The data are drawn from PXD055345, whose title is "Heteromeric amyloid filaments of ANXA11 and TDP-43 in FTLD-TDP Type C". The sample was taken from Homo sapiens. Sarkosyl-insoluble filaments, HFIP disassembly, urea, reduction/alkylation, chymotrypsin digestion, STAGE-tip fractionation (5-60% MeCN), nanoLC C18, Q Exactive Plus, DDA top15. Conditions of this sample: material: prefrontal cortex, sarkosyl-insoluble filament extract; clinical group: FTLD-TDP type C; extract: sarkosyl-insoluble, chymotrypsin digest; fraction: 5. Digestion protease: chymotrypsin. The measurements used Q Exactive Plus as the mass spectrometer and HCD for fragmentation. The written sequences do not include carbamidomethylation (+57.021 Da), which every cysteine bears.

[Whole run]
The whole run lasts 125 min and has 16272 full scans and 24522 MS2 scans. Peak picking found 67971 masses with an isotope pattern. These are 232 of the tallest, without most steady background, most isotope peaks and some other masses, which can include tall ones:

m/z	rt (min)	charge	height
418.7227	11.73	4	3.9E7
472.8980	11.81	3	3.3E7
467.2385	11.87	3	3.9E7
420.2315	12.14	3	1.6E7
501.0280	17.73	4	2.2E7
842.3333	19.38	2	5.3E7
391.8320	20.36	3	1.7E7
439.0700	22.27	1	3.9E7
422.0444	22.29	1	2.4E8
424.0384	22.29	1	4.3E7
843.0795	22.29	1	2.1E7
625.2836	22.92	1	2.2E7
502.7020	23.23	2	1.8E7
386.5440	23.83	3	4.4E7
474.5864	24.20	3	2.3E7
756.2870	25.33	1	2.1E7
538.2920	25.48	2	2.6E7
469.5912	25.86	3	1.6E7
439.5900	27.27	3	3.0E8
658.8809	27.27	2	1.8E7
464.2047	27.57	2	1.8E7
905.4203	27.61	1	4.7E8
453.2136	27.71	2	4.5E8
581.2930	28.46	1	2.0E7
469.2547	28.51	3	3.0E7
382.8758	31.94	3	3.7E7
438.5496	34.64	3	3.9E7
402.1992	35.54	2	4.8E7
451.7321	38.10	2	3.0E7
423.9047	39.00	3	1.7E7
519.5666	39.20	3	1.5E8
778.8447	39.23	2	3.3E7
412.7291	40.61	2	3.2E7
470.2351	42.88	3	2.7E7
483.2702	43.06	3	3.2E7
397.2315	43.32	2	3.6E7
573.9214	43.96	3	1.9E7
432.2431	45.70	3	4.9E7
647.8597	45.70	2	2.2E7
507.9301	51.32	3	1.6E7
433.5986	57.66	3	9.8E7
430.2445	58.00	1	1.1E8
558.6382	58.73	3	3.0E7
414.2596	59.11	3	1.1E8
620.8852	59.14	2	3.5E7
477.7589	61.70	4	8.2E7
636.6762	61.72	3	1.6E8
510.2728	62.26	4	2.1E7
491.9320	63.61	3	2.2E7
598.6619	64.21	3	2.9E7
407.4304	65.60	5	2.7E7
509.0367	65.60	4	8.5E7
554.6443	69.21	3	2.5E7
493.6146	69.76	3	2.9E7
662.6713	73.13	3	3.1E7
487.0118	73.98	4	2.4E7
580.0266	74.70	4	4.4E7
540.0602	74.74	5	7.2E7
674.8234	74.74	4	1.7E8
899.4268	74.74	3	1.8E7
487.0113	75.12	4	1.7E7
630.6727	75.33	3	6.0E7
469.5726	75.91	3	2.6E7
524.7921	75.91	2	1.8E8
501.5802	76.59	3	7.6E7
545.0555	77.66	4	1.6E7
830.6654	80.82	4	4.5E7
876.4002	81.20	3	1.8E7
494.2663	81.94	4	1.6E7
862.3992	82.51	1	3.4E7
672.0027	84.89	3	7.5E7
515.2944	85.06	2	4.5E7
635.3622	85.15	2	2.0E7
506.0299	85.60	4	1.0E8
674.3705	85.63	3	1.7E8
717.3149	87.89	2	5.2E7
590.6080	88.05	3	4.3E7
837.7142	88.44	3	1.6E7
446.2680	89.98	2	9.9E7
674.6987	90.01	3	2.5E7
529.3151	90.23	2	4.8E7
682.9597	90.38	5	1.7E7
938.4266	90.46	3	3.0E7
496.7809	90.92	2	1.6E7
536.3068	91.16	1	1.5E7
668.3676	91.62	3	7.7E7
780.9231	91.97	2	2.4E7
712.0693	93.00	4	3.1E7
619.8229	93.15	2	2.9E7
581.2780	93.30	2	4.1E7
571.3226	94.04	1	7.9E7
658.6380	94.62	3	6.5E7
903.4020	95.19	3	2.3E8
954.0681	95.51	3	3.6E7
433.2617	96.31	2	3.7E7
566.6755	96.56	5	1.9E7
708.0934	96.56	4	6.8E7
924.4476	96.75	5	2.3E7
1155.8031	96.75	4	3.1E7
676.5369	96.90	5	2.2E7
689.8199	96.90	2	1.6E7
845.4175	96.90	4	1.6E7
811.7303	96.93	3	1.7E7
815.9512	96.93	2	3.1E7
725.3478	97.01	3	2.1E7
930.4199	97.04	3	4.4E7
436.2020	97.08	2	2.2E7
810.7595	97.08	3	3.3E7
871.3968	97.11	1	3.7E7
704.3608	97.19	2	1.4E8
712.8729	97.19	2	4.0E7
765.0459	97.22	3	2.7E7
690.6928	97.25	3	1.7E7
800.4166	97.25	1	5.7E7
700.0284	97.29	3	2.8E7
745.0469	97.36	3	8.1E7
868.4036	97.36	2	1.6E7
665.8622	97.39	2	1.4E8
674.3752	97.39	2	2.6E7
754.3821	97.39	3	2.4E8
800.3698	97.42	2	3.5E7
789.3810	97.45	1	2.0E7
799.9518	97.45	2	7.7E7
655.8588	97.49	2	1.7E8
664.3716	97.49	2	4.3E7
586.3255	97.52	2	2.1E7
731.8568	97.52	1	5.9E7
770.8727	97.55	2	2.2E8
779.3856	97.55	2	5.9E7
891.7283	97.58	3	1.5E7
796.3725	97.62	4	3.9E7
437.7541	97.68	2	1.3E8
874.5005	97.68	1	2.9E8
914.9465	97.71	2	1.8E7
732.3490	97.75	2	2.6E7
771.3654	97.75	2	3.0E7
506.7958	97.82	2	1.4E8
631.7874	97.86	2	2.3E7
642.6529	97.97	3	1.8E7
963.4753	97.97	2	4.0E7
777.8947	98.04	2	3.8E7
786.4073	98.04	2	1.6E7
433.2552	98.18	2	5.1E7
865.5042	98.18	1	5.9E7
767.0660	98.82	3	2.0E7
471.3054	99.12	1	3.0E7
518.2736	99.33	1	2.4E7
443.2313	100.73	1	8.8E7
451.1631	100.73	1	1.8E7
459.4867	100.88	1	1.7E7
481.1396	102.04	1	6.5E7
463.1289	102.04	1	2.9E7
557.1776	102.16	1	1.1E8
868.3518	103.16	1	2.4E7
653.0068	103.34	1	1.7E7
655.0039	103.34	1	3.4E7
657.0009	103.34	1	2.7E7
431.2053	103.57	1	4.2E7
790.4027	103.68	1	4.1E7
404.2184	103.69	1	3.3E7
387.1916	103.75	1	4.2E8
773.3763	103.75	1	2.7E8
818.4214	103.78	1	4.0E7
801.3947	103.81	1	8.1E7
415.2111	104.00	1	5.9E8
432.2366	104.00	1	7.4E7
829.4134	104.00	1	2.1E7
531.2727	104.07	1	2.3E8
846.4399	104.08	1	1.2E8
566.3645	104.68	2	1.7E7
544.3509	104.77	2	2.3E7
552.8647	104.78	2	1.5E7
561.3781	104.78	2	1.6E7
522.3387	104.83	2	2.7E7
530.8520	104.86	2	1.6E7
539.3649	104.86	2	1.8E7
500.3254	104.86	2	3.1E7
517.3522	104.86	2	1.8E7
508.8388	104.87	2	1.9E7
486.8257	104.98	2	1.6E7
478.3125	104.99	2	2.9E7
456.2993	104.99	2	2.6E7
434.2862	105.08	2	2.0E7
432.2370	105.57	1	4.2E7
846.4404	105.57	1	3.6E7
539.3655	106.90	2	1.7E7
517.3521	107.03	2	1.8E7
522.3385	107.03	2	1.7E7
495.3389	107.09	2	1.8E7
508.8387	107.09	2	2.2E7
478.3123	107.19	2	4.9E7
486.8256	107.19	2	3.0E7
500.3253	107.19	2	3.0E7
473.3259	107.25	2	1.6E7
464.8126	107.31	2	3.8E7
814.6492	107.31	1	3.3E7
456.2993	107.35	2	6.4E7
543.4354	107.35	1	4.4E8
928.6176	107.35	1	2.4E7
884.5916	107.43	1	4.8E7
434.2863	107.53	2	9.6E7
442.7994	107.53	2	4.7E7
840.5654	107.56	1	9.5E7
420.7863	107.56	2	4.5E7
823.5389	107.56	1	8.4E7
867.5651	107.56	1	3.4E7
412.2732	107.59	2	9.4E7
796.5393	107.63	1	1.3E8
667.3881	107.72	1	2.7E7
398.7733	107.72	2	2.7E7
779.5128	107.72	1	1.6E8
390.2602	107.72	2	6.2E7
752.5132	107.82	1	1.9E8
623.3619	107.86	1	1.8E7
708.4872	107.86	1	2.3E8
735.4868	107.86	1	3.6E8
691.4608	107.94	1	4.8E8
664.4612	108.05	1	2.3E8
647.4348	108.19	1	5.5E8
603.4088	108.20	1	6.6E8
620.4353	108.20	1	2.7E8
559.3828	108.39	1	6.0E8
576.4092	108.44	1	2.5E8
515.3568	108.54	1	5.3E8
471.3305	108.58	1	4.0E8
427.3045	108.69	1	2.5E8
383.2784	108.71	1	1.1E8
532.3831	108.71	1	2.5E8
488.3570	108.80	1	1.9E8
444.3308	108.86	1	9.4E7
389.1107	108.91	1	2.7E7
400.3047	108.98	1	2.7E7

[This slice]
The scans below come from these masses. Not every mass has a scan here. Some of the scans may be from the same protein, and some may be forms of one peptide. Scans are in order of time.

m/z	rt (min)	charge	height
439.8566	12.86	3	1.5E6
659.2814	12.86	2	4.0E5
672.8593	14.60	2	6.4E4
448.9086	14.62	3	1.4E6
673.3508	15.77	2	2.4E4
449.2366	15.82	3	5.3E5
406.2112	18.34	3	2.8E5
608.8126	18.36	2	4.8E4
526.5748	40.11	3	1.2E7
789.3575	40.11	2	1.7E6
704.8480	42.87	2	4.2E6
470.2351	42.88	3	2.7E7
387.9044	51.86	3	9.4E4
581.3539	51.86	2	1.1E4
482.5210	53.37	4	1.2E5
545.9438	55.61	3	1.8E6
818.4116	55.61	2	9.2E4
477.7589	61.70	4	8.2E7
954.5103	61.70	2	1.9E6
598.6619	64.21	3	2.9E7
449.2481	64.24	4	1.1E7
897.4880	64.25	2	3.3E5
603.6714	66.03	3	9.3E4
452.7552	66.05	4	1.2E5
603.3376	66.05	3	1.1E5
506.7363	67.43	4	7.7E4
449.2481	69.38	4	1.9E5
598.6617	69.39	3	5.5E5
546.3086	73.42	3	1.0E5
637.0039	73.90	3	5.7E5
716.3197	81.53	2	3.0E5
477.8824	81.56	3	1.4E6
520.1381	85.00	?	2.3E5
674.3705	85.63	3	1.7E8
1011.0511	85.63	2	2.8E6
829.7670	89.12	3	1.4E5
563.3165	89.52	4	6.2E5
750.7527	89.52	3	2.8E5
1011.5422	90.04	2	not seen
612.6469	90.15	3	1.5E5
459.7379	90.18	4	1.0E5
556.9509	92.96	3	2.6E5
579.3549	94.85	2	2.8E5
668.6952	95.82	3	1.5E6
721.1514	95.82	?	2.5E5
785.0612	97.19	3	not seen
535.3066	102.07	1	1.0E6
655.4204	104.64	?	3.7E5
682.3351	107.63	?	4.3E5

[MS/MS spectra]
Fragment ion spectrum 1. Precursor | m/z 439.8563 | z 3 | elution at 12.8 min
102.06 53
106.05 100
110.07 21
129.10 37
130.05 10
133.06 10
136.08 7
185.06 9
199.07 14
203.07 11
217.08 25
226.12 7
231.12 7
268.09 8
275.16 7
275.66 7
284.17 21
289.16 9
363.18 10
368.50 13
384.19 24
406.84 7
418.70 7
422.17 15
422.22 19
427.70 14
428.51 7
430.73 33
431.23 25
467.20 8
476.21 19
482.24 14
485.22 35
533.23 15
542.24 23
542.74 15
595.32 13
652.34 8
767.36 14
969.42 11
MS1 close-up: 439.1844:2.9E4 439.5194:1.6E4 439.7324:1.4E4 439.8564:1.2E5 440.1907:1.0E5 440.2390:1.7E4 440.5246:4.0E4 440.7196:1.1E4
Candidates:
* DKHTLGDSDNES (0.99)
From: Ferritin heavy chain (FTH1, P02794)
Annotated peaks: 102.06 (E immonium), 106.05 (y1), 110.07 (H immonium), 185.06 (internal DS-H2O), 203.07 (internal DS), 217.08 (y2-H2O), 226.12 (b2-H2O), 289.16 (b5-H2O^2), 363.18 (b3-H2O), 384.19 (b7^2), 418.70 (b8-H2O^2), 427.70 (b8^2), 476.21 (b9-H2O^2), 482.24 (b4), 485.22 (b9^2), 533.23 (b10-H2O^2), 542.24 (b10^2), 595.32 (b5), 652.34 (b6), 767.36 (b7), 969.42 (b9)

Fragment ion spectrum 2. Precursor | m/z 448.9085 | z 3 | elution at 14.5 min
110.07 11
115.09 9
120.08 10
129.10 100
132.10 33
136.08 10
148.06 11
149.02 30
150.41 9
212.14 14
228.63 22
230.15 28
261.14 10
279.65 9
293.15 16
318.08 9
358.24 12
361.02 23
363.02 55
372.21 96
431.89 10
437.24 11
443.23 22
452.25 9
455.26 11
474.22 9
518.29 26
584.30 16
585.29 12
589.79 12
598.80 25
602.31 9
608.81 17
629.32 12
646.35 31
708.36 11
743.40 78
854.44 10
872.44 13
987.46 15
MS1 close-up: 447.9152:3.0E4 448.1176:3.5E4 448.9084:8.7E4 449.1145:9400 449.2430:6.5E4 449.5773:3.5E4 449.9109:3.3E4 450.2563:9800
Candidates:
* KTKDEPQRETL (0.99)
From: CD9 antigen (CD9, P21926)
Annotated peaks: 132.10 (y1), 212.14 (b2-H2O), 228.63 (b4-NH3^2), 230.15 (b2), 293.15 (b5-NH3^2), 358.24 (b3), 372.21 (y6^2), 443.23 (precursor-NH3^3), 455.26 (b4-H2O), 474.22 (internal TKDE), 518.29 (y4), 584.30 (b5-H2O), 585.29 (b5-NH3), 598.80 (b10-NH3^2), 602.31 (b5), 608.81 (y10^2), 629.32 (y5-NH3), 646.35 (y5), 743.40 (y6), 854.44 (y7-H2O), 872.44 (y7), 987.46 (y8)

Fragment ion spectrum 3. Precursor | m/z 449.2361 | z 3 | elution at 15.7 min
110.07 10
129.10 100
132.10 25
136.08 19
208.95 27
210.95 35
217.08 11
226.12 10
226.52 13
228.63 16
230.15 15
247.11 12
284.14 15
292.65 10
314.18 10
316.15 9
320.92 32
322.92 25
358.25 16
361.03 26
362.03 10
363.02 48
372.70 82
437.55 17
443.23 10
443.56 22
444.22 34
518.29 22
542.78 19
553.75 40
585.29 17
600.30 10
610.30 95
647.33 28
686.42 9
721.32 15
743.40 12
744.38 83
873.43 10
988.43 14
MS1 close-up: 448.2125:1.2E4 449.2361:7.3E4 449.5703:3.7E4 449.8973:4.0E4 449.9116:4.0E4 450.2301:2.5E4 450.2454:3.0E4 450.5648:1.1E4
Compared with scan 2, this peptide measures about 0.98 Da heavier. Shared peaks include scan 2's b2, b3, y1 and y4. Shifted by that mass, divided by the ion's charge: scan 2's y5 to 647.33, y6 to 744.38, y6^2 to 372.70, y7 to 873.43.
Candidates:
* KTKDEPQ[Deamidated]RETL (0.98)
From: CD9 antigen (CD9, P21926)
Annotated peaks: 132.10 (y1), 228.63 (b4-NH3^2), 230.15 (b2), 292.65 (b5-H2O^2), 358.25 (b3), 372.70 (y6^2), 443.23 (precursor-H2O^3), 443.56 (precursor-NH3^3), 518.29 (y4), 585.29 (b5-NH3), 600.30 (y10-H2O^2), 647.33 (y5), 744.38 (y6), 873.43 (y7)

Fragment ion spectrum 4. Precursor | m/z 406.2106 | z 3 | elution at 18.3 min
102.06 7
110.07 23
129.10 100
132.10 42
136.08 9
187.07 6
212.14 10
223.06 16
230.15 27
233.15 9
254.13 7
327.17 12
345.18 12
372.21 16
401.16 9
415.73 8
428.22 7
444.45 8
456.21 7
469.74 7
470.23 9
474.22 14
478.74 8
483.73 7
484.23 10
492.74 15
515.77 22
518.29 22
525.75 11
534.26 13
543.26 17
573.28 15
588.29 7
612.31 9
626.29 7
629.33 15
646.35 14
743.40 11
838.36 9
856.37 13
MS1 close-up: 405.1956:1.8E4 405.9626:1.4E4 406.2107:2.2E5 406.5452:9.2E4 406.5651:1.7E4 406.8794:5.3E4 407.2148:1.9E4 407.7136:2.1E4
Relative to scan 2, the neutral mass is about 128.09 Da lighter. The peaks in common include that scan's y1, y4, y5, y6 and y6^2. Moved by the same mass: scan 2's b3 to 230.15 (b2 here), b5 to 474.22 (b4 here).
Candidates:
* TKDEPQRETL (0.99)
From: CD9 antigen (CD9, P21926)
Annotated peaks: 102.06 (E immonium), 132.10 (y1), 212.14 (b2-H2O), 230.15 (b2), 233.15 (y2), 327.17 (b3-H2O), 345.18 (b3), 372.21 (y6^2), 428.22 (b7^2), 456.21 (b4-H2O), 474.22 (b4), 483.73 (b8-H2O^2), 484.23 (b8-NH3^2), 492.74 (b8^2), 518.29 (y4), 534.26 (b9-H2O^2), 543.26 (b9^2), 612.31 (internal PQRET), 629.33 (y5-NH3), 646.35 (y5), 743.40 (y6)

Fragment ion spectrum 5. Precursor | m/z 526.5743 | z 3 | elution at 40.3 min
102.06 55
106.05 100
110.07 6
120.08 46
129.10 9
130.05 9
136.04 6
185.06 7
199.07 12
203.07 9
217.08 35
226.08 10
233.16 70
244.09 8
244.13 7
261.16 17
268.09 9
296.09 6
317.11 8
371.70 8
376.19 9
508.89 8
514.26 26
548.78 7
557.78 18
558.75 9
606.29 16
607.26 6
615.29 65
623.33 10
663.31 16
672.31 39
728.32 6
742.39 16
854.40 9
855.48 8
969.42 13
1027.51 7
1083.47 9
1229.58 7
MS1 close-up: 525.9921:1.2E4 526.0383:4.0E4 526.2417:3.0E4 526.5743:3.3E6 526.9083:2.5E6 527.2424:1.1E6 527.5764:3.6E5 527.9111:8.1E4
Against scan 1, this peptide measures about 260.15 Da heavier. Shared peaks include that scan's y1. Shifted by that mass, divided by the ion's charge: scan 1's b4 to 742.39 (b6 here), b5 to 855.48 (b7 here), b7 to 1027.51 (b9 here), b7^2 to 514.26 (b9^2 here), b8^2 to 557.78 (b10^2 here).
Candidates:
* LFDKHTLGDSDNES (0.99)
From: Ferritin heavy chain (FTH1, P02794)
Annotated peaks: 102.06 (E immonium), 106.05 (y1), 110.07 (H immonium), 120.08 (F immonium), 185.06 (internal DS-H2O), 203.07 (internal DS), 217.08 (y2-H2O), 226.08 (internal NE-H2O), 233.16 (a2), 244.09 (internal NE), 244.13 (b4-NH3^2), 261.16 (b2), 317.11 (internal SDN), 371.70 (b6^2), 376.19 (b3), 514.26 (b9^2), 548.78 (b10-H2O^2), 557.78 (b10^2), 606.29 (b11-H2O^2), 615.29 (b11^2), 623.33 (b5-H2O), 663.31 (b12-H2O^2), 672.31 (b12^2), 728.32 (b13-NH3^2), 742.39 (b6), 855.48 (b7), 1027.51 (b9), 1229.58 (b11)

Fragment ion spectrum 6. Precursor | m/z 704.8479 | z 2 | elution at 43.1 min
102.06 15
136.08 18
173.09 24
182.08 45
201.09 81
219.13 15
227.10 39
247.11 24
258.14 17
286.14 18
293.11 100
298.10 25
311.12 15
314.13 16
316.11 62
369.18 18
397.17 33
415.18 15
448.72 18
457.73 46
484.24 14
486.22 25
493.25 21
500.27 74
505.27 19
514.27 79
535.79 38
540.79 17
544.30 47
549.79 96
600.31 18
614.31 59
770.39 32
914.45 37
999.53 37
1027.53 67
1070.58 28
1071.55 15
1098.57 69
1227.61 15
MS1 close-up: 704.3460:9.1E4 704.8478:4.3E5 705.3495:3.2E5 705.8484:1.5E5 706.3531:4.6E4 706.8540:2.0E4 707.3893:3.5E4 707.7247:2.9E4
Candidates:
* RKMGAPESGLAEY (0.99)
From: Ferritin heavy chain (FTH1, P02794)
Annotated peaks: 102.06 (E immonium), 136.08 (Y immonium), 173.09 (internal AE-CO), 182.08 (y1), 201.09 (internal AE), 227.10 (internal PE), 258.14 (internal SGL), 293.11 (y2-H2O), 311.12 (y2), 314.13 (internal PES), 448.72 (b9-H2O^2), 457.73 (b9^2), 484.24 (internal PESGL), 505.27 (b10-H2O^2), 514.27 (b10^2), 540.79 (b11-H2O^2), 544.30 (b5), 549.79 (b11^2), 614.31 (b12^2), 770.39 (b7), 914.45 (b9), 1027.53 (b10), 1070.58 (a11), 1098.57 (b11), 1227.61 (b12)

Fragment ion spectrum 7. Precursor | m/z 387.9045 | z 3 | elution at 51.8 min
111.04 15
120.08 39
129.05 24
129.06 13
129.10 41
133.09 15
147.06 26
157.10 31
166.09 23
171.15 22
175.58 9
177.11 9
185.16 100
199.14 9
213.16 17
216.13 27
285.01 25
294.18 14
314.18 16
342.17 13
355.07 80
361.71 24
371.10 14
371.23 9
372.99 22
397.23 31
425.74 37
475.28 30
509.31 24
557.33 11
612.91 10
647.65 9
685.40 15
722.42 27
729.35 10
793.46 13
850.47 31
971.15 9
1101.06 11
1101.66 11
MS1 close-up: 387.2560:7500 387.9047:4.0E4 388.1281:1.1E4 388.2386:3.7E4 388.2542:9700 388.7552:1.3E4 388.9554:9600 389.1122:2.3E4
Candidates:
* LVVGAGGVSKKF (0.99)
From: Carnosine synthase 1 (CARNS1, A5YM72)
Annotated peaks: 120.08 (F immonium), 129.06 (internal GA), 129.10 (internal VG-CO), 157.10 (internal VG), 166.09 (y1), 171.15 (internal VV-CO), 185.16 (a2), 199.14 (internal VV), 213.16 (b2), 216.13 (internal SK), 294.18 (y2), 361.71 (y7^2), 397.23 (y8^2), 425.74 (y9^2), 475.28 (y10^2), 509.31 (y4), 722.42 (y7), 793.46 (y8), 850.47 (y9)

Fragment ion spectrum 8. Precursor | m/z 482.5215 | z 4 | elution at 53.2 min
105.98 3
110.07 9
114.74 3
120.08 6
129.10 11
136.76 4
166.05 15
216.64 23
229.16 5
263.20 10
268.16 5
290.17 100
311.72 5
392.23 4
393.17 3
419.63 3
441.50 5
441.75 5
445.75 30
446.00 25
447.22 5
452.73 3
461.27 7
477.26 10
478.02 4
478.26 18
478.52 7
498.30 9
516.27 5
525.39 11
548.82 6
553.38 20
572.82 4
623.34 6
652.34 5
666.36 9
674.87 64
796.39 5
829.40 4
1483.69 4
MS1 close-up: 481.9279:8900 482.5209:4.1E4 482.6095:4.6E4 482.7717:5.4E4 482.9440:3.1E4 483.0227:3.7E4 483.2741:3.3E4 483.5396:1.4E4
Candidates:
* RLIDREIISHDTRRF (0.90)
From: NADH-cytochrome b5 reductase 3 (CYB5R3, P00387)
Annotated peaks: 110.07 (H immonium), 120.08 (F immonium), 290.17 (y4^2), 392.23 (b6^2), 477.26 (y11^3), 478.02 (precursor-H2O^4), 478.26 (precursor-NH3^4), 478.52 (precursor-NH3^4+i), 498.30 (b4), 516.27 (y8^2), 548.82 (b9^2), 674.87 (b11^2)

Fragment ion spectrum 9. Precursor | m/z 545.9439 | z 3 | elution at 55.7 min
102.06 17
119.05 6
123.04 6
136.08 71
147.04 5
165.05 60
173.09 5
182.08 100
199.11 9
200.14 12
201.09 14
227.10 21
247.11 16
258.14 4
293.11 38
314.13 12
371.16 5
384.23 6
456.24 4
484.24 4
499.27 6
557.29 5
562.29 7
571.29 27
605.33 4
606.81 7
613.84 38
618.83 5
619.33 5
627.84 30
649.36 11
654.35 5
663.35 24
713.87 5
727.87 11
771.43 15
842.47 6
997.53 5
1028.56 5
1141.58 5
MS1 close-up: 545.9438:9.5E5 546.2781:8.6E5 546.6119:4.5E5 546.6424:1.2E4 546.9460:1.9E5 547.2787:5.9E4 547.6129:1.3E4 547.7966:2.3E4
Compared with scan 6, this peptide measures about 227.13 Da heavier. Recurring here: that scan's y1. Moved by the same mass, divided by the ion's charge: scan 6's b5 to 771.43 (b7 here), b7 to 997.53 (b9 here), b9 to 1141.58 (b11 here), b9^2 to 571.29 (b11^2 here), b10^2 to 627.84 (b12^2 here).
Candidates:
* NLRKMGAPESGLAEY (0.99)
From: Ferritin heavy chain (FTH1, P02794)
Annotated peaks: 102.06 (E immonium), 136.08 (Y immonium), 173.09 (internal AE-CO), 182.08 (y1), 199.11 (internal PE-CO), 200.14 (a2), 201.09 (internal AE), 227.10 (internal PE), 258.14 (internal SGL), 293.11 (y2-H2O), 314.13 (internal PES), 371.16 (internal PESG), 384.23 (b3), 499.27 (b9^2), 562.29 (b11-H2O^2), 571.29 (b11^2), 618.83 (b12-H2O^2), 619.33 (b12-H2O^2+i), 627.84 (b12^2), 654.35 (b13-H2O^2), 663.35 (b13^2), 727.87 (b14^2), 771.43 (b7), 997.53 (b9), 1141.58 (b11)

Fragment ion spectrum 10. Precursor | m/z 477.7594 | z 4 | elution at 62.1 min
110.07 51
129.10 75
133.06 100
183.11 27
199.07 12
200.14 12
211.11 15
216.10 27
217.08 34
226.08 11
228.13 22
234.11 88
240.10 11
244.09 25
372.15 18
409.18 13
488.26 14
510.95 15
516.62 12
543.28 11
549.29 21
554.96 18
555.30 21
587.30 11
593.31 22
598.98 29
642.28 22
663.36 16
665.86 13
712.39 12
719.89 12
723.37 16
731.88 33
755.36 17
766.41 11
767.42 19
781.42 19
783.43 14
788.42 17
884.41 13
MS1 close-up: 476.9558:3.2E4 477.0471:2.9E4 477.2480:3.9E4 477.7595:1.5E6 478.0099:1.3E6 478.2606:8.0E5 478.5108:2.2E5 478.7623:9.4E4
Candidates:
* LNEQVKAIKELGDHVTN (0.90)
From: Ferritin heavy chain (FTH1, P02794)
Annotated peaks: 110.07 (H immonium), 133.06 (y1), 200.14 (a2), 211.11 (b2-NH3), 216.10 (y2-H2O), 217.08 (y2-NH3), 226.08 (internal NE-H2O), 228.13 (b2), 234.11 (y2), 244.09 (internal NE), 372.15 (internal NEQ), 409.18 (internal GDHV), 598.98 (y16^3), 642.28 (y6), 712.39 (b6), 719.89 (b13^2), 755.36 (y7), 766.41 (b7-NH3), 767.42 (y14-H2O^2), 783.43 (b7), 788.42 (b14^2), 884.41 (y8)

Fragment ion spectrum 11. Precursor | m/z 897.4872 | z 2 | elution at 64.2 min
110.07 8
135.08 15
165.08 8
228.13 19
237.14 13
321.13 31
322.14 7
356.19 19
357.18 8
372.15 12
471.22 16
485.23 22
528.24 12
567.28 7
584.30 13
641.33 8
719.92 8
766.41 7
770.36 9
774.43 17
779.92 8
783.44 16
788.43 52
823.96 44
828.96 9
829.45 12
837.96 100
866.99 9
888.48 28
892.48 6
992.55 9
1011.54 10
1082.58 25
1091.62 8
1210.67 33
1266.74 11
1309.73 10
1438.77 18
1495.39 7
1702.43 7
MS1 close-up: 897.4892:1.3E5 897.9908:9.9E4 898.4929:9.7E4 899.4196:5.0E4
Against scan 10, the neutral mass is about 114.05 Da lighter. Shared peaks include that scan's b2, b7 and b14^2. Moved by the same mass: that scan's y6 to 528.24 (y5 here), y7 to 641.33 (y6 here), y8 to 770.36 (y7 here).
Candidates:
* LNEQVKAIKELGDHVT (0.99)
From: Ferritin heavy chain (FTH1, P02794)
Annotated peaks: 110.07 (H immonium), 228.13 (b2), 237.14 (internal HV), 356.19 (y3), 357.18 (b3), 372.15 (internal NEQ), 471.22 (y4), 485.23 (b4), 528.24 (y5), 567.28 (b5-NH3), 584.30 (b5), 641.33 (y6), 766.41 (b7-NH3), 770.36 (y7), 779.92 (b14-NH3^2), 783.44 (b7), 788.43 (b14^2), 828.96 (b15-H2O^2), 829.45 (b15-NH3^2), 837.96 (b15^2), 888.48 (precursor-H2O^2), 1011.54 (y9), 1082.58 (y10), 1210.67 (y11), 1266.74 (b11), 1309.73 (y12), 1438.77 (b13)

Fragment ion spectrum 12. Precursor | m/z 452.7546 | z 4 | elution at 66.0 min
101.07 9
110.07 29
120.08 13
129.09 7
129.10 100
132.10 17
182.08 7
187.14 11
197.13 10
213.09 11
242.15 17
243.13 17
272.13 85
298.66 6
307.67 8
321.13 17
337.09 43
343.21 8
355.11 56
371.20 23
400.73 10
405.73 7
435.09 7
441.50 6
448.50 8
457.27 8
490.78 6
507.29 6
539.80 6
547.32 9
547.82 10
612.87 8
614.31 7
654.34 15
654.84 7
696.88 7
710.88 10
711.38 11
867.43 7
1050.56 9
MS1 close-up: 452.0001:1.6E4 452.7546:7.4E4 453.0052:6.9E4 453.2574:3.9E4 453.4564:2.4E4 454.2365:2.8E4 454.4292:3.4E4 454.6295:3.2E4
Candidates:
* RDVKDTILHDNLKQL (0.99)
From: Guanine nucleotide-binding protein subunit alpha-13 (GNA13, Q14344)
Annotated peaks: 101.07 (Q immonium), 110.07 (H immonium), 132.10 (y1), 242.15 (y2-H2O), 243.13 (y2-NH3), 272.13 (b2), 298.66 (b5-H2O^2), 307.67 (b5^2), 343.21 (a3), 371.20 (b3), 405.73 (b7-H2O^2), 448.50 (precursor-NH3^4), 490.78 (y8^2), 539.80 (b9^2), 547.32 (y9^2), 547.82 (y9^2+i), 710.88 (b12^2), 711.38 (b12^2+i)

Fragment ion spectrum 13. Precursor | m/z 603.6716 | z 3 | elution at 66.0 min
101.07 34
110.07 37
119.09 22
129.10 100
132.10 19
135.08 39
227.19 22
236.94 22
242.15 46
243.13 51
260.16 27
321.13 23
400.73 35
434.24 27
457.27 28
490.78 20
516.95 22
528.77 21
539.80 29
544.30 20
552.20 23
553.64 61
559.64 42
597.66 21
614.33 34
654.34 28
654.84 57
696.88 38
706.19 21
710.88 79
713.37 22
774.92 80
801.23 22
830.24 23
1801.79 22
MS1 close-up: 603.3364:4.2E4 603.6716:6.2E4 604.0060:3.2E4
Candidates:
* RDVKDTILHDNLKQL isolated at M+1 (0.99)
From: Guanine nucleotide-binding protein subunit alpha-13 (GNA13, Q14344)
Annotated peaks: 101.07 (Q immonium), 110.07 (H immonium), 132.10 (y1), 242.15 (y2-H2O), 243.13 (y2-NH3), 260.16 (y2), 434.24 (y7^2), 490.78 (y8^2), 539.80 (b9^2), 597.66 (precursor-NH3^3), 614.33 (b5), 654.34 (b11^2), 654.84 (b11^2+i), 710.88 (b12^2), 713.37 (y6-NH3), 774.92 (b13^2)

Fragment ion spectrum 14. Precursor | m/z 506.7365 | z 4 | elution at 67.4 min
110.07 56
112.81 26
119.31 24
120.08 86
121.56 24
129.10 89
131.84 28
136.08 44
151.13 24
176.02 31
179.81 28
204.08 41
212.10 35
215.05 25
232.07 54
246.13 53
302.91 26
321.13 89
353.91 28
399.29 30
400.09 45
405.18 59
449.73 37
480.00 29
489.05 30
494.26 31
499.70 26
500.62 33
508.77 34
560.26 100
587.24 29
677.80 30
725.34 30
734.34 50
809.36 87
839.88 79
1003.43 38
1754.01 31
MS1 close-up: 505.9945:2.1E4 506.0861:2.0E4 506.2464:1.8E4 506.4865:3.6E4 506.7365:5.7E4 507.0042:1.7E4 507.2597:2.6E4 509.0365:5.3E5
Candidates:
* ACLPNLDHVGHPTERCF isolated at M+1 (0.90)
From: NADH-cytochrome b5 reductase 3 (CYB5R3, P00387)
Annotated peaks: 110.07 (H immonium), 120.08 (F immonium), 204.08 (a2), 212.10 (internal PN), 232.07 (b2), 405.18 (y6^2), 560.26 (y14^3), 677.80 (y11^2), 734.34 (y12^2), 809.36 (y6), 839.88 (y14^2), 1003.43 (y8)

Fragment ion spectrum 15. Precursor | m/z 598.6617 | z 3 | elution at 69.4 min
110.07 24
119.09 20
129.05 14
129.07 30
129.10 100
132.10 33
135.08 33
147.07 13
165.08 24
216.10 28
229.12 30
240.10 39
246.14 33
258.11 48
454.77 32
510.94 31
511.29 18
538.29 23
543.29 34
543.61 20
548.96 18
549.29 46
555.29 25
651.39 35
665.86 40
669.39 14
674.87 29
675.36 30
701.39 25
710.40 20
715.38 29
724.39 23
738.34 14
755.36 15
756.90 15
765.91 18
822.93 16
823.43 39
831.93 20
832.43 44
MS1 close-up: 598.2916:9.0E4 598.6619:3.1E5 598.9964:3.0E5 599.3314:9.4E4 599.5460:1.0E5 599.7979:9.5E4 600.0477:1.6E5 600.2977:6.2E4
Candidates:
* EQVKAIKELGDHVTNL (0.90)
From: Ferritin heavy chain (FTH1, P02794)
Annotated peaks: 110.07 (H immonium), 132.10 (y1), 216.10 (internal TN), 229.12 (y2-NH3), 240.10 (b2-H2O), 246.14 (y2), 258.11 (b2), 454.77 (b8-H2O^2), 538.29 (b5-H2O), 651.39 (b6-H2O), 665.86 (b12-H2O^2), 669.39 (b6), 674.87 (b12^2), 675.36 (b12^2+i), 710.40 (y13-H2O^2), 715.38 (b13-H2O^2), 724.39 (b13^2), 738.34 (y7-NH3), 755.36 (y7), 765.91 (b14-H2O^2), 822.93 (b15-H2O^2), 823.43 (b15-NH3^2), 831.93 (b15^2)

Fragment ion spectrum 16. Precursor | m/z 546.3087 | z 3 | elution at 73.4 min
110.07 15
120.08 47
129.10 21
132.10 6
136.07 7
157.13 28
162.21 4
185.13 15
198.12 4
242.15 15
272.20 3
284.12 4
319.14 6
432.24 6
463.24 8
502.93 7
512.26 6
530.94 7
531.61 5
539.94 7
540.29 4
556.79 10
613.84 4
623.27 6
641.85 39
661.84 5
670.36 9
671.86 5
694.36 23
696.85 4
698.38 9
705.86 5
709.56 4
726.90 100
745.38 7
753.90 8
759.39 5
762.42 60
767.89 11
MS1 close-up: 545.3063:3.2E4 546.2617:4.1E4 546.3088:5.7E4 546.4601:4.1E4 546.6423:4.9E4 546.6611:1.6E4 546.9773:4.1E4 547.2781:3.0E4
Candidates:
* LAGLGLGPGRGREAAEL (0.90)
From: Carnosine synthase 1 (CARNS1, A5YM72)
Annotated peaks: 132.10 (y1), 157.13 (a2), 185.13 (b2), 242.15 (b3), 556.79 (y11^2), 641.85 (y13^2), 670.36 (y6-H2O), 726.90 (y15^2), 745.38 (y7), 762.42 (y16^2)

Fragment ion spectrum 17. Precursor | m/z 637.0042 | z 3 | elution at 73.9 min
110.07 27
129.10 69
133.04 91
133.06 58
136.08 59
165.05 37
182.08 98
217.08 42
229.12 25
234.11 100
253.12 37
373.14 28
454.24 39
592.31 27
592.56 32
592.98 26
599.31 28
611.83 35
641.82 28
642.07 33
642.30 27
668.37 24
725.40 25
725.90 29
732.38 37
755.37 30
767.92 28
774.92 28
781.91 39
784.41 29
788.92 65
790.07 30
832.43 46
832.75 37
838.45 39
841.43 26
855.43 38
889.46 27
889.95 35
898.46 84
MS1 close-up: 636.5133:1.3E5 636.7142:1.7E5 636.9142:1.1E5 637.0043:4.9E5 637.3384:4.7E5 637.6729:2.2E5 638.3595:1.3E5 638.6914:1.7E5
Against scan 15, the neutral mass is about 115.03 Da heavier. Shared peaks include that scan's y7. Moved by the same mass, divided by the ion's charge: scan 15's b2 to 373.14 (b3 here), b6 to 784.41 (b7 here), b12^2 to 732.38 (b13^2 here), b13^2 to 781.91 (b14^2 here), b15^2 to 889.46 (b16^2 here).
Candidates:
* N[Deamidated]EQVKAIKELGDHVTNL (0.70)
* NEQ[Deamidated]VKAIKELGDHVTNL (0.15)
These differ only in where the modification sits.
From: Ferritin heavy chain (FTH1, P02794)
Annotated peaks (best match): 110.07 (H immonium), 217.08 (a2), 229.12 (y2-NH3), 373.14 (b3), 732.38 (b13^2), 755.37 (y7), 781.91 (b14^2), 784.41 (b7), 832.43 (b15^2), 889.46 (b16^2)

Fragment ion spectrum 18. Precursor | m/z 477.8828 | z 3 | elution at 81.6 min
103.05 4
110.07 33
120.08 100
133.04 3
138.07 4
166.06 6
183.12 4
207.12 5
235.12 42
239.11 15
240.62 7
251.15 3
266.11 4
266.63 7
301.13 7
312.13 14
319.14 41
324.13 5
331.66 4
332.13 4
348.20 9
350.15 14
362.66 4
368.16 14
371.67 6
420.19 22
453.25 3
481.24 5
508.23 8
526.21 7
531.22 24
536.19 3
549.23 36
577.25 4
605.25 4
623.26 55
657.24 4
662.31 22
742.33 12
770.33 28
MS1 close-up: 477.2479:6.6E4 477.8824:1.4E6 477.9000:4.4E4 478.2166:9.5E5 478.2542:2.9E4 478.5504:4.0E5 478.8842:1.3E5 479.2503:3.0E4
Candidates:
* PHLCDFIETHY (0.99)
From: Ferritin heavy chain (FTH1, P02794)
Annotated peaks: 110.07 (H immonium), 120.08 (F immonium), 133.04 (C(cam) immonium), 207.12 (a2), 235.12 (b2), 239.11 (internal TH), 251.15 (internal HL), 266.11 (y4-H2O^2), 301.13 (y2-H2O), 312.13 (b5^2), 319.14 (y2), 331.66 (y5^2), 348.20 (b3), 350.15 (internal ETH-H2O), 368.16 (internal ETH), 420.19 (y3), 481.24 (internal IETH), 508.23 (b4), 526.21 (internal HLCD), 531.22 (y4-H2O), 549.23 (y4), 605.25 (b5-H2O), 623.26 (b5), 662.31 (y5), 742.33 (a6), 770.33 (b6)

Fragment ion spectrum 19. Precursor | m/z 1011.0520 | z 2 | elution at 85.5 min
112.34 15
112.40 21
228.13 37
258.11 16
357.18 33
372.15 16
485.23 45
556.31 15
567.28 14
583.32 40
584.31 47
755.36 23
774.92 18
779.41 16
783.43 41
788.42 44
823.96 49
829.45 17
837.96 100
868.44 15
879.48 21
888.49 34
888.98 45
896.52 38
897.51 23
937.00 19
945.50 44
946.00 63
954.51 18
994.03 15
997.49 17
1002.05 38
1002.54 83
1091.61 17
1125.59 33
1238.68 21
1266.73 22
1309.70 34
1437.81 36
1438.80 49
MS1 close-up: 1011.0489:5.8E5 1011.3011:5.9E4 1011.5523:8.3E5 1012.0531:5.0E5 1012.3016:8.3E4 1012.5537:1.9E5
Relative to scan 10, the neutral mass is about 113.08 Da heavier. Recurring here: that scan's b2, b7 and b14^2. Shifted by that mass: that scan's y6 to 755.36 (y7 here), y7 to 868.44 (y8 here), y8 to 997.49 (y9 here).
Candidates:
* LNEQVKAIKELGDHVTNL (0.99)
From: Ferritin heavy chain (FTH1, P02794)
Annotated peaks: 228.13 (b2), 258.11 (internal EQ), 357.18 (b3), 372.15 (internal NEQ), 485.23 (b4), 556.31 (a5), 567.28 (b5-NH3), 583.32 (y5), 584.31 (b5), 755.36 (y7), 783.43 (b7), 788.42 (b14^2), 823.96 (y15-H2O^2), 829.45 (b15-NH3^2), 837.96 (b15^2), 868.44 (y8), 879.48 (b8-NH3), 888.49 (b16^2), 888.98 (y16-NH3^2), 896.52 (b8), 937.00 (b17-NH3^2), 945.50 (b17^2), 946.00 (y17-NH3^2), 954.51 (y17^2), 997.49 (y9), 1002.05 (precursor-H2O^2), 1002.54 (precursor-NH3^2), 1125.59 (y10), 1238.68 (y11), 1266.73 (b11), 1309.70 (y12), 1437.81 (y13), 1438.80 (b13)

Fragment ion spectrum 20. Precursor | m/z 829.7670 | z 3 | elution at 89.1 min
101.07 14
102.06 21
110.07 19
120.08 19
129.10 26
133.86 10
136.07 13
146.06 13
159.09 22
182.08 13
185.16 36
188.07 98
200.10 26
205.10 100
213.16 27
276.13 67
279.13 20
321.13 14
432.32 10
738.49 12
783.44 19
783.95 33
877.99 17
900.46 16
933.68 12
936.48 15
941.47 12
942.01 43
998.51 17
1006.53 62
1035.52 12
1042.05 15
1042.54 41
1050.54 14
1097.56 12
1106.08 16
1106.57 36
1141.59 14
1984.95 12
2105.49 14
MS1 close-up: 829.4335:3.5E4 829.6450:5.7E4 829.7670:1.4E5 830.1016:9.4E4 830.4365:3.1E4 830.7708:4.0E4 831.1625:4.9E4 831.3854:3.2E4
Candidates:
* VILGNKIDISERQVSTEEAQAW isolated at M+1 (0.90)
From: Ras-related protein Rab-9A (RAB9A, P51151)
Annotated peaks: 101.07 (Q immonium), 102.06 (E immonium), 159.09 (W immonium), 185.16 (a2), 200.10 (internal AQ), 205.10 (y1), 213.16 (b2), 276.13 (y2), 738.49 (b7), 783.44 (b14^2), 783.95 (b14^2+i), 942.01 (b17^2), 1006.53 (b18^2), 1042.05 (b19^2), 1042.54 (b19^2+i), 1097.56 (b20-NH3^2), 1106.08 (b20^2), 1141.59 (b21^2)

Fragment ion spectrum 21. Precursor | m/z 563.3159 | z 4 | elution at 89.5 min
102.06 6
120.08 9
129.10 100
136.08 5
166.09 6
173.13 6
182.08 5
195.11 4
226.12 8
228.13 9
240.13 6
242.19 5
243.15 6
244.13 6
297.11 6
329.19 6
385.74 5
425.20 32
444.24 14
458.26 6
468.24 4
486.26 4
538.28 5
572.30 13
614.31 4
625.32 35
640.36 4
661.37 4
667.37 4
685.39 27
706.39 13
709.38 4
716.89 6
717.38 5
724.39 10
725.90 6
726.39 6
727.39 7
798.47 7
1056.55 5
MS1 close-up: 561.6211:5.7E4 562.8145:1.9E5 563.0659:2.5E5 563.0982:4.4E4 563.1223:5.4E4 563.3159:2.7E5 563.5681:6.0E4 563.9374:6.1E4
Candidates:
* LNKTDLLEEKVQIVSIKDY isolated at M+2 (0.99)
From: Guanine nucleotide-binding protein subunit alpha-13 (GNA13, Q14344)
Annotated peaks: 102.06 (E immonium), 136.08 (Y immonium), 182.08 (y1), 228.13 (b2), 242.19 (internal IK), 243.15 (internal NK), 244.13 (internal KD), 297.11 (y2), 425.20 (y3), 444.24 (internal SIKD), 458.26 (internal KTDL), 486.26 (internal EEKV), 538.28 (y4), 572.30 (b5), 625.32 (y5), 661.37 (y11^2), 667.37 (b6-H2O), 685.39 (b6), 706.39 (b12^2), 716.89 (y12-H2O^2), 717.38 (y12-NH3^2), 724.39 (y6), 725.90 (y12^2), 726.39 (y12^2+i), 798.47 (b7), 1056.55 (b9)

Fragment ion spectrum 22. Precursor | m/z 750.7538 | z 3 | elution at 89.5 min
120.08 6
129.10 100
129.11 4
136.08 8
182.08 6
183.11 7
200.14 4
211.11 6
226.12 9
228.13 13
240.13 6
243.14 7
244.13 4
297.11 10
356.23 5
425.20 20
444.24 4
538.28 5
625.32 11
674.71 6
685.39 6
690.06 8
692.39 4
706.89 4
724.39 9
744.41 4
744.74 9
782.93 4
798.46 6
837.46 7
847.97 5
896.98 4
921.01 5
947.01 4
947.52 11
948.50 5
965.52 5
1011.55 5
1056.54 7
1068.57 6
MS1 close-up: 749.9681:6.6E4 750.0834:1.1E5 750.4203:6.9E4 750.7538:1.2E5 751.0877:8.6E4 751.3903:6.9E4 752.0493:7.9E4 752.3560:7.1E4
Candidates:
* LNKTDLLEEKVQIVSIKDY isolated at M+2 (0.99)
From: Guanine nucleotide-binding protein subunit alpha-13 (GNA13, Q14344)
Annotated peaks: 136.08 (Y immonium), 182.08 (y1), 200.14 (a2), 211.11 (b2-NH3), 228.13 (b2), 243.14 (internal NK), 244.13 (internal KD), 297.11 (y2), 356.23 (b3), 425.20 (y3), 444.24 (internal SIKD), 538.28 (y4), 625.32 (y5), 685.39 (b6), 724.39 (y6), 744.41 (precursor-NH3^3), 798.46 (b7), 837.46 (y7), 947.01 (y16^2), 947.52 (y8-H2O), 948.50 (y8-NH3), 965.52 (y8), 1056.54 (b9)

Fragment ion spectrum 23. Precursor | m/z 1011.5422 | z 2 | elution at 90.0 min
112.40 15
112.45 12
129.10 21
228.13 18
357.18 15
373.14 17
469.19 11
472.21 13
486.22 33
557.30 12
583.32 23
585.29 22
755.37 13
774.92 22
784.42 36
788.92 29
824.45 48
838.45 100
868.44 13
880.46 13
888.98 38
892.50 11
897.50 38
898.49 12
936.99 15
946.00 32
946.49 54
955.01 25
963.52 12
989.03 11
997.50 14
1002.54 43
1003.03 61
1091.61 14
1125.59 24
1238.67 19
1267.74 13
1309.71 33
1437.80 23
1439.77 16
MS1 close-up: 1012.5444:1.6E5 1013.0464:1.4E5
Against scan 19, the neutral mass is about 0.98 Da heavier. Recurring here: scan 19's y5, y7, y8, y9, y10, y11, y12 and y13. Shifted by that mass: that scan's b4 to 486.22, b5 to 585.29, b7 to 784.42, b8 to 897.50, b11 to 1267.74.
Candidates:
* LNEQ[Deamidated]VKAIKELGDHVTNL (0.95)
From: Ferritin heavy chain (FTH1, P02794)
Annotated peaks: 228.13 (b2), 357.18 (b3), 373.14 (internal NEQ[Deamidated]), 469.19 (b4-NH3), 472.21 (internal NEQ[Deamidated]V), 486.22 (b4), 557.30 (a5), 583.32 (y5), 585.29 (b5), 755.37 (y7), 784.42 (b7), 788.92 (b14^2), 824.45 (y15-H2O^2), 838.45 (b15^2), 868.44 (y8), 880.46 (b8-NH3), 888.98 (b16^2), 897.50 (b8), 936.99 (b17-H2O^2), 946.00 (b17^2), 946.49 (y17-NH3^2), 955.01 (y17^2), 997.50 (y9), 1002.54 (precursor-H2O^2), 1003.03 (precursor-NH3^2), 1125.59 (y10), 1238.67 (y11), 1267.74 (b11), 1309.71 (y12), 1437.80 (y13), 1439.77 (b13)

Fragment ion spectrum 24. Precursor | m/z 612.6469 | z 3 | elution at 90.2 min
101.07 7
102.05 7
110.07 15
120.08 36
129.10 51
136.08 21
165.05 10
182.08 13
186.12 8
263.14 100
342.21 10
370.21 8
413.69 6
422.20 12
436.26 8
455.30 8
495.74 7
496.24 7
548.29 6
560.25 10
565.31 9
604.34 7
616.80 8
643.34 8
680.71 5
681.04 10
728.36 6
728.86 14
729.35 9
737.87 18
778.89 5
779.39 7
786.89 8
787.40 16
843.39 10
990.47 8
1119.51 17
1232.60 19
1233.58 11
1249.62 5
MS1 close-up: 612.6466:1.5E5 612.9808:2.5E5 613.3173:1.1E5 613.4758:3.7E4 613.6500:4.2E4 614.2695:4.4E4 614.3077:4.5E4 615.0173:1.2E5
Candidates:
* KGIHEYDFEIKNVPF (0.99)
From: Guanine nucleotide-binding protein subunit alpha-13 (GNA13, Q14344)
Annotated peaks: 102.05 (E immonium), 110.07 (H immonium), 120.08 (F immonium), 136.08 (Y immonium), 186.12 (b2), 263.14 (y2), 342.21 (internal KNV), 413.69 (b7-NH3^2), 422.20 (b7^2), 436.26 (b4), 455.30 (internal IKNV), 495.74 (b8^2), 496.24 (b8^2+i), 548.29 (b5-NH3), 560.25 (b9^2), 565.31 (b5), 604.34 (y5), 616.80 (b10^2), 728.36 (b6), 728.86 (b12-H2O^2), 729.35 (b12-NH3^2), 737.87 (b12^2), 778.89 (b13-NH3^2), 779.39 (b13-NH3^2+i), 787.40 (b13^2), 843.39 (b7), 990.47 (b8), 1119.51 (b9), 1232.60 (b10)

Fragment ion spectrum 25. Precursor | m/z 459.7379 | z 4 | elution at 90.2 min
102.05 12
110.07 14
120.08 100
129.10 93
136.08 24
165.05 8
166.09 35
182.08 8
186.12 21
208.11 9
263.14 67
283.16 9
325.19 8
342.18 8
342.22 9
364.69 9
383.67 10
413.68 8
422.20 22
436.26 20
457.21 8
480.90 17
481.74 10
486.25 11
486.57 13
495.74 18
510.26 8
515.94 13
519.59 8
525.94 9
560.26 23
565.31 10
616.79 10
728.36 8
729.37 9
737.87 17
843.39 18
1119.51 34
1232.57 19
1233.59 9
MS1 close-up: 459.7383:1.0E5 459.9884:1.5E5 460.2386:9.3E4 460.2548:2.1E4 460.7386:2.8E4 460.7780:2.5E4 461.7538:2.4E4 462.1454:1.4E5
Same neutral mass as scan 24, in a different charge state and at about the same time. Recurring here: scan 24's b7, b7^2, b8^2, b9, b9^2, b10^2, b12^2 and y2.
Candidates:
* KGIHEYDFEIKNVPF (0.99)
From: Guanine nucleotide-binding protein subunit alpha-13 (GNA13, Q14344)
Annotated peaks: 102.05 (E immonium), 110.07 (H immonium), 120.08 (F immonium), 136.08 (Y immonium), 166.09 (y1), 186.12 (b2), 263.14 (y2), 283.16 (b5^2), 364.69 (b6^2), 413.68 (b7-NH3^2), 422.20 (b7^2), 436.26 (b4), 495.74 (b8^2), 560.26 (b9^2), 565.31 (b5), 616.79 (b10^2), 737.87 (b12^2), 843.39 (b7), 1119.51 (b9)

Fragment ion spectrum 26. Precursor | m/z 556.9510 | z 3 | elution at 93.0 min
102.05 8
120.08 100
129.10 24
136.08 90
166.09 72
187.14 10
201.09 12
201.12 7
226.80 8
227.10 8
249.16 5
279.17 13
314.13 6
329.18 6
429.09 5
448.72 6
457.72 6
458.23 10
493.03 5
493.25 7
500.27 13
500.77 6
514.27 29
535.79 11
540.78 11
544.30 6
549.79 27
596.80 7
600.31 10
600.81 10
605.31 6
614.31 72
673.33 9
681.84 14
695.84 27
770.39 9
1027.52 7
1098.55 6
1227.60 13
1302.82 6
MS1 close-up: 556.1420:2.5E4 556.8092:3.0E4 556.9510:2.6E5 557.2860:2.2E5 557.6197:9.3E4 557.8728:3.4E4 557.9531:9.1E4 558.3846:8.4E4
Relative to scan 6, this peptide measures about 260.15 Da heavier. The peaks in common include that scan's b7, b9^2, b10, b10^2, b11, b11^2, b12 and b12^2.
Candidates:
* RKMGAPESGLAEYLF (0.99)
From: Ferritin heavy chain (FTH1, P02794)
Annotated peaks: 102.05 (E immonium), 120.08 (F immonium), 136.08 (Y immonium), 166.09 (y1), 201.09 (internal AE), 227.10 (internal PE), 279.17 (y2), 314.13 (internal PES), 329.18 (internal SGLA), 448.72 (b9-H2O^2), 457.72 (b9^2), 514.27 (b10^2), 540.78 (b11-H2O^2), 544.30 (b5), 549.79 (b11^2), 605.31 (b12-H2O^2), 614.31 (b12^2), 695.84 (b13^2), 770.39 (b7), 1027.52 (b10), 1098.55 (b11), 1227.60 (b12)

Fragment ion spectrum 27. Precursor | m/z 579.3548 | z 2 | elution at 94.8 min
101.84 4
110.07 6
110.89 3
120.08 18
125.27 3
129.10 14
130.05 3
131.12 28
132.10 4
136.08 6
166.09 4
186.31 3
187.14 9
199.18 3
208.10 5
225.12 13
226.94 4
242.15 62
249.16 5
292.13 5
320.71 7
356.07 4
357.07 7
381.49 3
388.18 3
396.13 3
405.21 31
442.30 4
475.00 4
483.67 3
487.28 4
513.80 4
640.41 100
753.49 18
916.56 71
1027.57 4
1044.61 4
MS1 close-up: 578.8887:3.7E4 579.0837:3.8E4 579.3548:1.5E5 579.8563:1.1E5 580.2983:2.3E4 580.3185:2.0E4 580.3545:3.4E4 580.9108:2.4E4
Candidates:
* LQYLPAIRAL (0.99)
From: Guanine nucleotide-binding protein subunit alpha-13 (GNA13, Q14344)
Annotated peaks: 132.10 (y1), 136.08 (Y immonium), 225.12 (b2-NH3), 242.15 (b2), 292.13 (internal QY), 320.71 (y6^2), 388.18 (b3-NH3), 405.21 (b3), 513.80 (b9^2), 640.41 (y6), 753.49 (y7), 916.56 (y8), 1044.61 (y9)

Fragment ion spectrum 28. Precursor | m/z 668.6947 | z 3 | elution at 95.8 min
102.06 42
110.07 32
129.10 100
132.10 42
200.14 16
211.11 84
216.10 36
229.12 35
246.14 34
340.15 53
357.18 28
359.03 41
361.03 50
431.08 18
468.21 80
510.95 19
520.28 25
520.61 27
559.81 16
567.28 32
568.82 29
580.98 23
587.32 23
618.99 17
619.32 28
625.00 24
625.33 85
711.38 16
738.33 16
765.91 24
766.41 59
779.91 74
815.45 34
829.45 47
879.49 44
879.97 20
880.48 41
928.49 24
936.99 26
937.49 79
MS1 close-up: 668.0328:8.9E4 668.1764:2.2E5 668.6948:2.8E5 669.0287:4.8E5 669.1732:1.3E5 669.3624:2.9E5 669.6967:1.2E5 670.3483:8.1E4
Relative to scan 19, this peptide measures about 17.03 Da lighter. Shifted by that mass: scan 19's b2 to 211.11, b3 to 340.15, b4 to 468.21, b5 to 567.28, b7 to 766.41.
Candidates:
* LN[Ammonia-loss]EQVKAIKELGDHVTNL (0.60)
* LNEQ[Ammonia-loss]VKAIKELGDHVTNL (0.10)
These differ only in where the modification sits.
From: Ferritin heavy chain (FTH1, P02794), if the peptide is right
Annotated peaks (best match): 102.06 (E immonium), 110.07 (H immonium), 132.10 (y1), 200.14 (internal KA), 211.11 (b2), 216.10 (internal TN), 229.12 (y2-NH3), 246.14 (y2), 340.15 (b3), 357.18 (internal EQV), 468.21 (b4), 559.81 (b10-H2O^2), 567.28 (b5), 568.82 (b10^2), 711.38 (b13^2), 766.41 (b7), 779.91 (b14^2), 829.45 (b15^2), 879.49 (b8), 879.97 (b16^2), 880.48 (b16^2+i), 936.99 (b17^2), 937.49 (y17-NH3^2)

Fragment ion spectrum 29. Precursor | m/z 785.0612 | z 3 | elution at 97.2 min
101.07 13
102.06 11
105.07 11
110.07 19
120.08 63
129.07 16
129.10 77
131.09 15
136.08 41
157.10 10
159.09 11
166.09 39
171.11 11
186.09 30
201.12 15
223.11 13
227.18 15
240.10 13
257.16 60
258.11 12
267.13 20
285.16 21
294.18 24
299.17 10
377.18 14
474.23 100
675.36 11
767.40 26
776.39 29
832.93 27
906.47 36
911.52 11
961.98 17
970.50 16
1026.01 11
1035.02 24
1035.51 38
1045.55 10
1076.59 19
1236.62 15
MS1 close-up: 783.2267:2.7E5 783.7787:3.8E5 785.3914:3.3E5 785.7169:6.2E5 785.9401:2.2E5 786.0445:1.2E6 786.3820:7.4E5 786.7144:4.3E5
Candidates:
* AGGVEQFISDICPKKDVLETF (0.99)
From: CD9 antigen (CD9, P21926)
Annotated peaks: 101.07 (a2), 102.06 (E immonium), 120.08 (F immonium), 129.07 (b2), 129.10 (internal GV-CO), 157.10 (internal GV), 166.09 (y1), 186.09 (b3), 201.12 (internal IS), 240.10 (internal EQ-H2O), 257.16 (a4), 258.11 (internal EQ), 267.13 (y2), 285.16 (b4), 675.36 (y11^2), 776.39 (y13^2), 832.93 (y14^2), 906.47 (y15^2), 961.98 (y16-NH3^2), 970.50 (y16^2), 1026.01 (y17-H2O^2), 1035.02 (y17^2), 1035.51 (b19-NH3^2), 1076.59 (y9), 1236.62 (y10)

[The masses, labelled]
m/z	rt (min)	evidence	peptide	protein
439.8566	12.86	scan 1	DKHTLGDSDNES	FTH1
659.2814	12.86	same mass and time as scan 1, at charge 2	DKHTLGDSDNES	FTH1
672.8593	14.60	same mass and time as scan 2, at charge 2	KTKDEPQRETL	CD9
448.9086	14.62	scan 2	KTKDEPQRETL	CD9
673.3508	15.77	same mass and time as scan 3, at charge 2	KTKDEPQ[Deamidated]RETL	CD9
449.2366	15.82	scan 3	KTKDEPQ[Deamidated]RETL	CD9
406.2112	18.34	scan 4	TKDEPQRETL	CD9
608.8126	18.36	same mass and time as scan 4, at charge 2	TKDEPQRETL	CD9
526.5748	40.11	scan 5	LFDKHTLGDSDNES	FTH1
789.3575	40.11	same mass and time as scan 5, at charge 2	LFDKHTLGDSDNES	FTH1
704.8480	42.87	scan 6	RKMGAPESGLAEY	FTH1
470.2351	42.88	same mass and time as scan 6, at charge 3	RKMGAPESGLAEY	FTH1
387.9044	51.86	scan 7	LVVGAGGVSKKF	CARNS1
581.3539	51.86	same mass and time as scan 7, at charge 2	LVVGAGGVSKKF	CARNS1
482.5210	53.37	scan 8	RLIDREIISHDTRRF	CYB5R3
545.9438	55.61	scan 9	NLRKMGAPESGLAEY	FTH1
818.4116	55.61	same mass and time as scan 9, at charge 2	NLRKMGAPESGLAEY	FTH1
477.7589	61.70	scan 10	LNEQVKAIKELGDHVTN	FTH1
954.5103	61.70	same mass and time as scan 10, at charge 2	LNEQVKAIKELGDHVTN	FTH1
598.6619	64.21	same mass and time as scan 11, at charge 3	LNEQVKAIKELGDHVT	FTH1
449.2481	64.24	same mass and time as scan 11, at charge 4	LNEQVKAIKELGDHVT	FTH1
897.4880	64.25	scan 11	LNEQVKAIKELGDHVT	FTH1
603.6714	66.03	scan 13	RDVKDTILHDNLKQL isolated at M+1	GNA13
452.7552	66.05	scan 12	RDVKDTILHDNLKQL	GNA13
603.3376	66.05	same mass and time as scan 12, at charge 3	RDVKDTILHDNLKQL	GNA13
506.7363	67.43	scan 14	ACLPNLDHVGHPTERCF isolated at M+1	CYB5R3
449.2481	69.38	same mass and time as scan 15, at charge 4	EQVKAIKELGDHVTNL	FTH1
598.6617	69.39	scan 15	EQVKAIKELGDHVTNL	FTH1
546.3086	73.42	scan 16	LAGLGLGPGRGREAAEL	CARNS1
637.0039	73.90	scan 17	N[Deamidated]EQVKAIKELGDHVTNL (site uncertain)	FTH1
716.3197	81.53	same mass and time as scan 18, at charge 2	PHLCDFIETHY	FTH1
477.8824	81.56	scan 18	PHLCDFIETHY	FTH1
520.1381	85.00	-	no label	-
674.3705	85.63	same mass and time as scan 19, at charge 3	LNEQVKAIKELGDHVTNL	FTH1
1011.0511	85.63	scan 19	LNEQVKAIKELGDHVTNL	FTH1
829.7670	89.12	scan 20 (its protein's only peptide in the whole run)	VILGNKIDISERQVSTEEAQAW isolated at M+1	RAB9A (rests on one peptide)
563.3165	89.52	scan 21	LNKTDLLEEKVQIVSIKDY isolated at M+2	GNA13
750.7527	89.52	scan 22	LNKTDLLEEKVQIVSIKDY isolated at M+2	GNA13
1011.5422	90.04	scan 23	LNEQ[Deamidated]VKAIKELGDHVTNL	FTH1
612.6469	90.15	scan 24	KGIHEYDFEIKNVPF	GNA13
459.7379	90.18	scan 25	KGIHEYDFEIKNVPF	GNA13
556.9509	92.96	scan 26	RKMGAPESGLAEYLF	FTH1
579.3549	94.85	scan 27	LQYLPAIRAL	GNA13
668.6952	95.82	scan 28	LN[Ammonia-loss]EQVKAIKELGDHVTNL (uncertain)	FTH1, if the peptide is right
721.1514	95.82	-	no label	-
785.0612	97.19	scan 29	AGGVEQFISDICPKKDVLETF	CD9
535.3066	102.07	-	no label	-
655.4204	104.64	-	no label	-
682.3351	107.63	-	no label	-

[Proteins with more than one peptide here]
- Scans 1, 5, 6, 9, 10, 11, 15, 17, 18, 19, 23 and 26: 11 peptides of Ferritin heavy chain (FTH1, P02794). These scans cover residues 128-183 of its 183 residues. Scan 28 may belong here too.
- Scans 2, 3, 4 and 29: 3 peptides of CD9 antigen (CD9, P21926). These scans cover residues 133-143 and 156-176 of its 228 residues.
- Scans 7 and 16: 2 peptides of Carnosine synthase 1 (CARNS1, A5YM72). These scans cover residues 53-69 and 397-408 of its 827 residues.
- Scans 8 and 14: 2 peptides of NADH-cytochrome b5 reductase 3 (CYB5R3, P00387). These scans cover residues 46-60 and 283-299 of its 301 residues.
- Scans 12, 13, 21, 22, 24, 25 and 27: 4 peptides of Guanine nucleotide-binding protein subunit alpha-13 (GNA13, Q14344). These scans cover residues 143-152, 204-218, 290-308 and 360-374 of its 377 residues.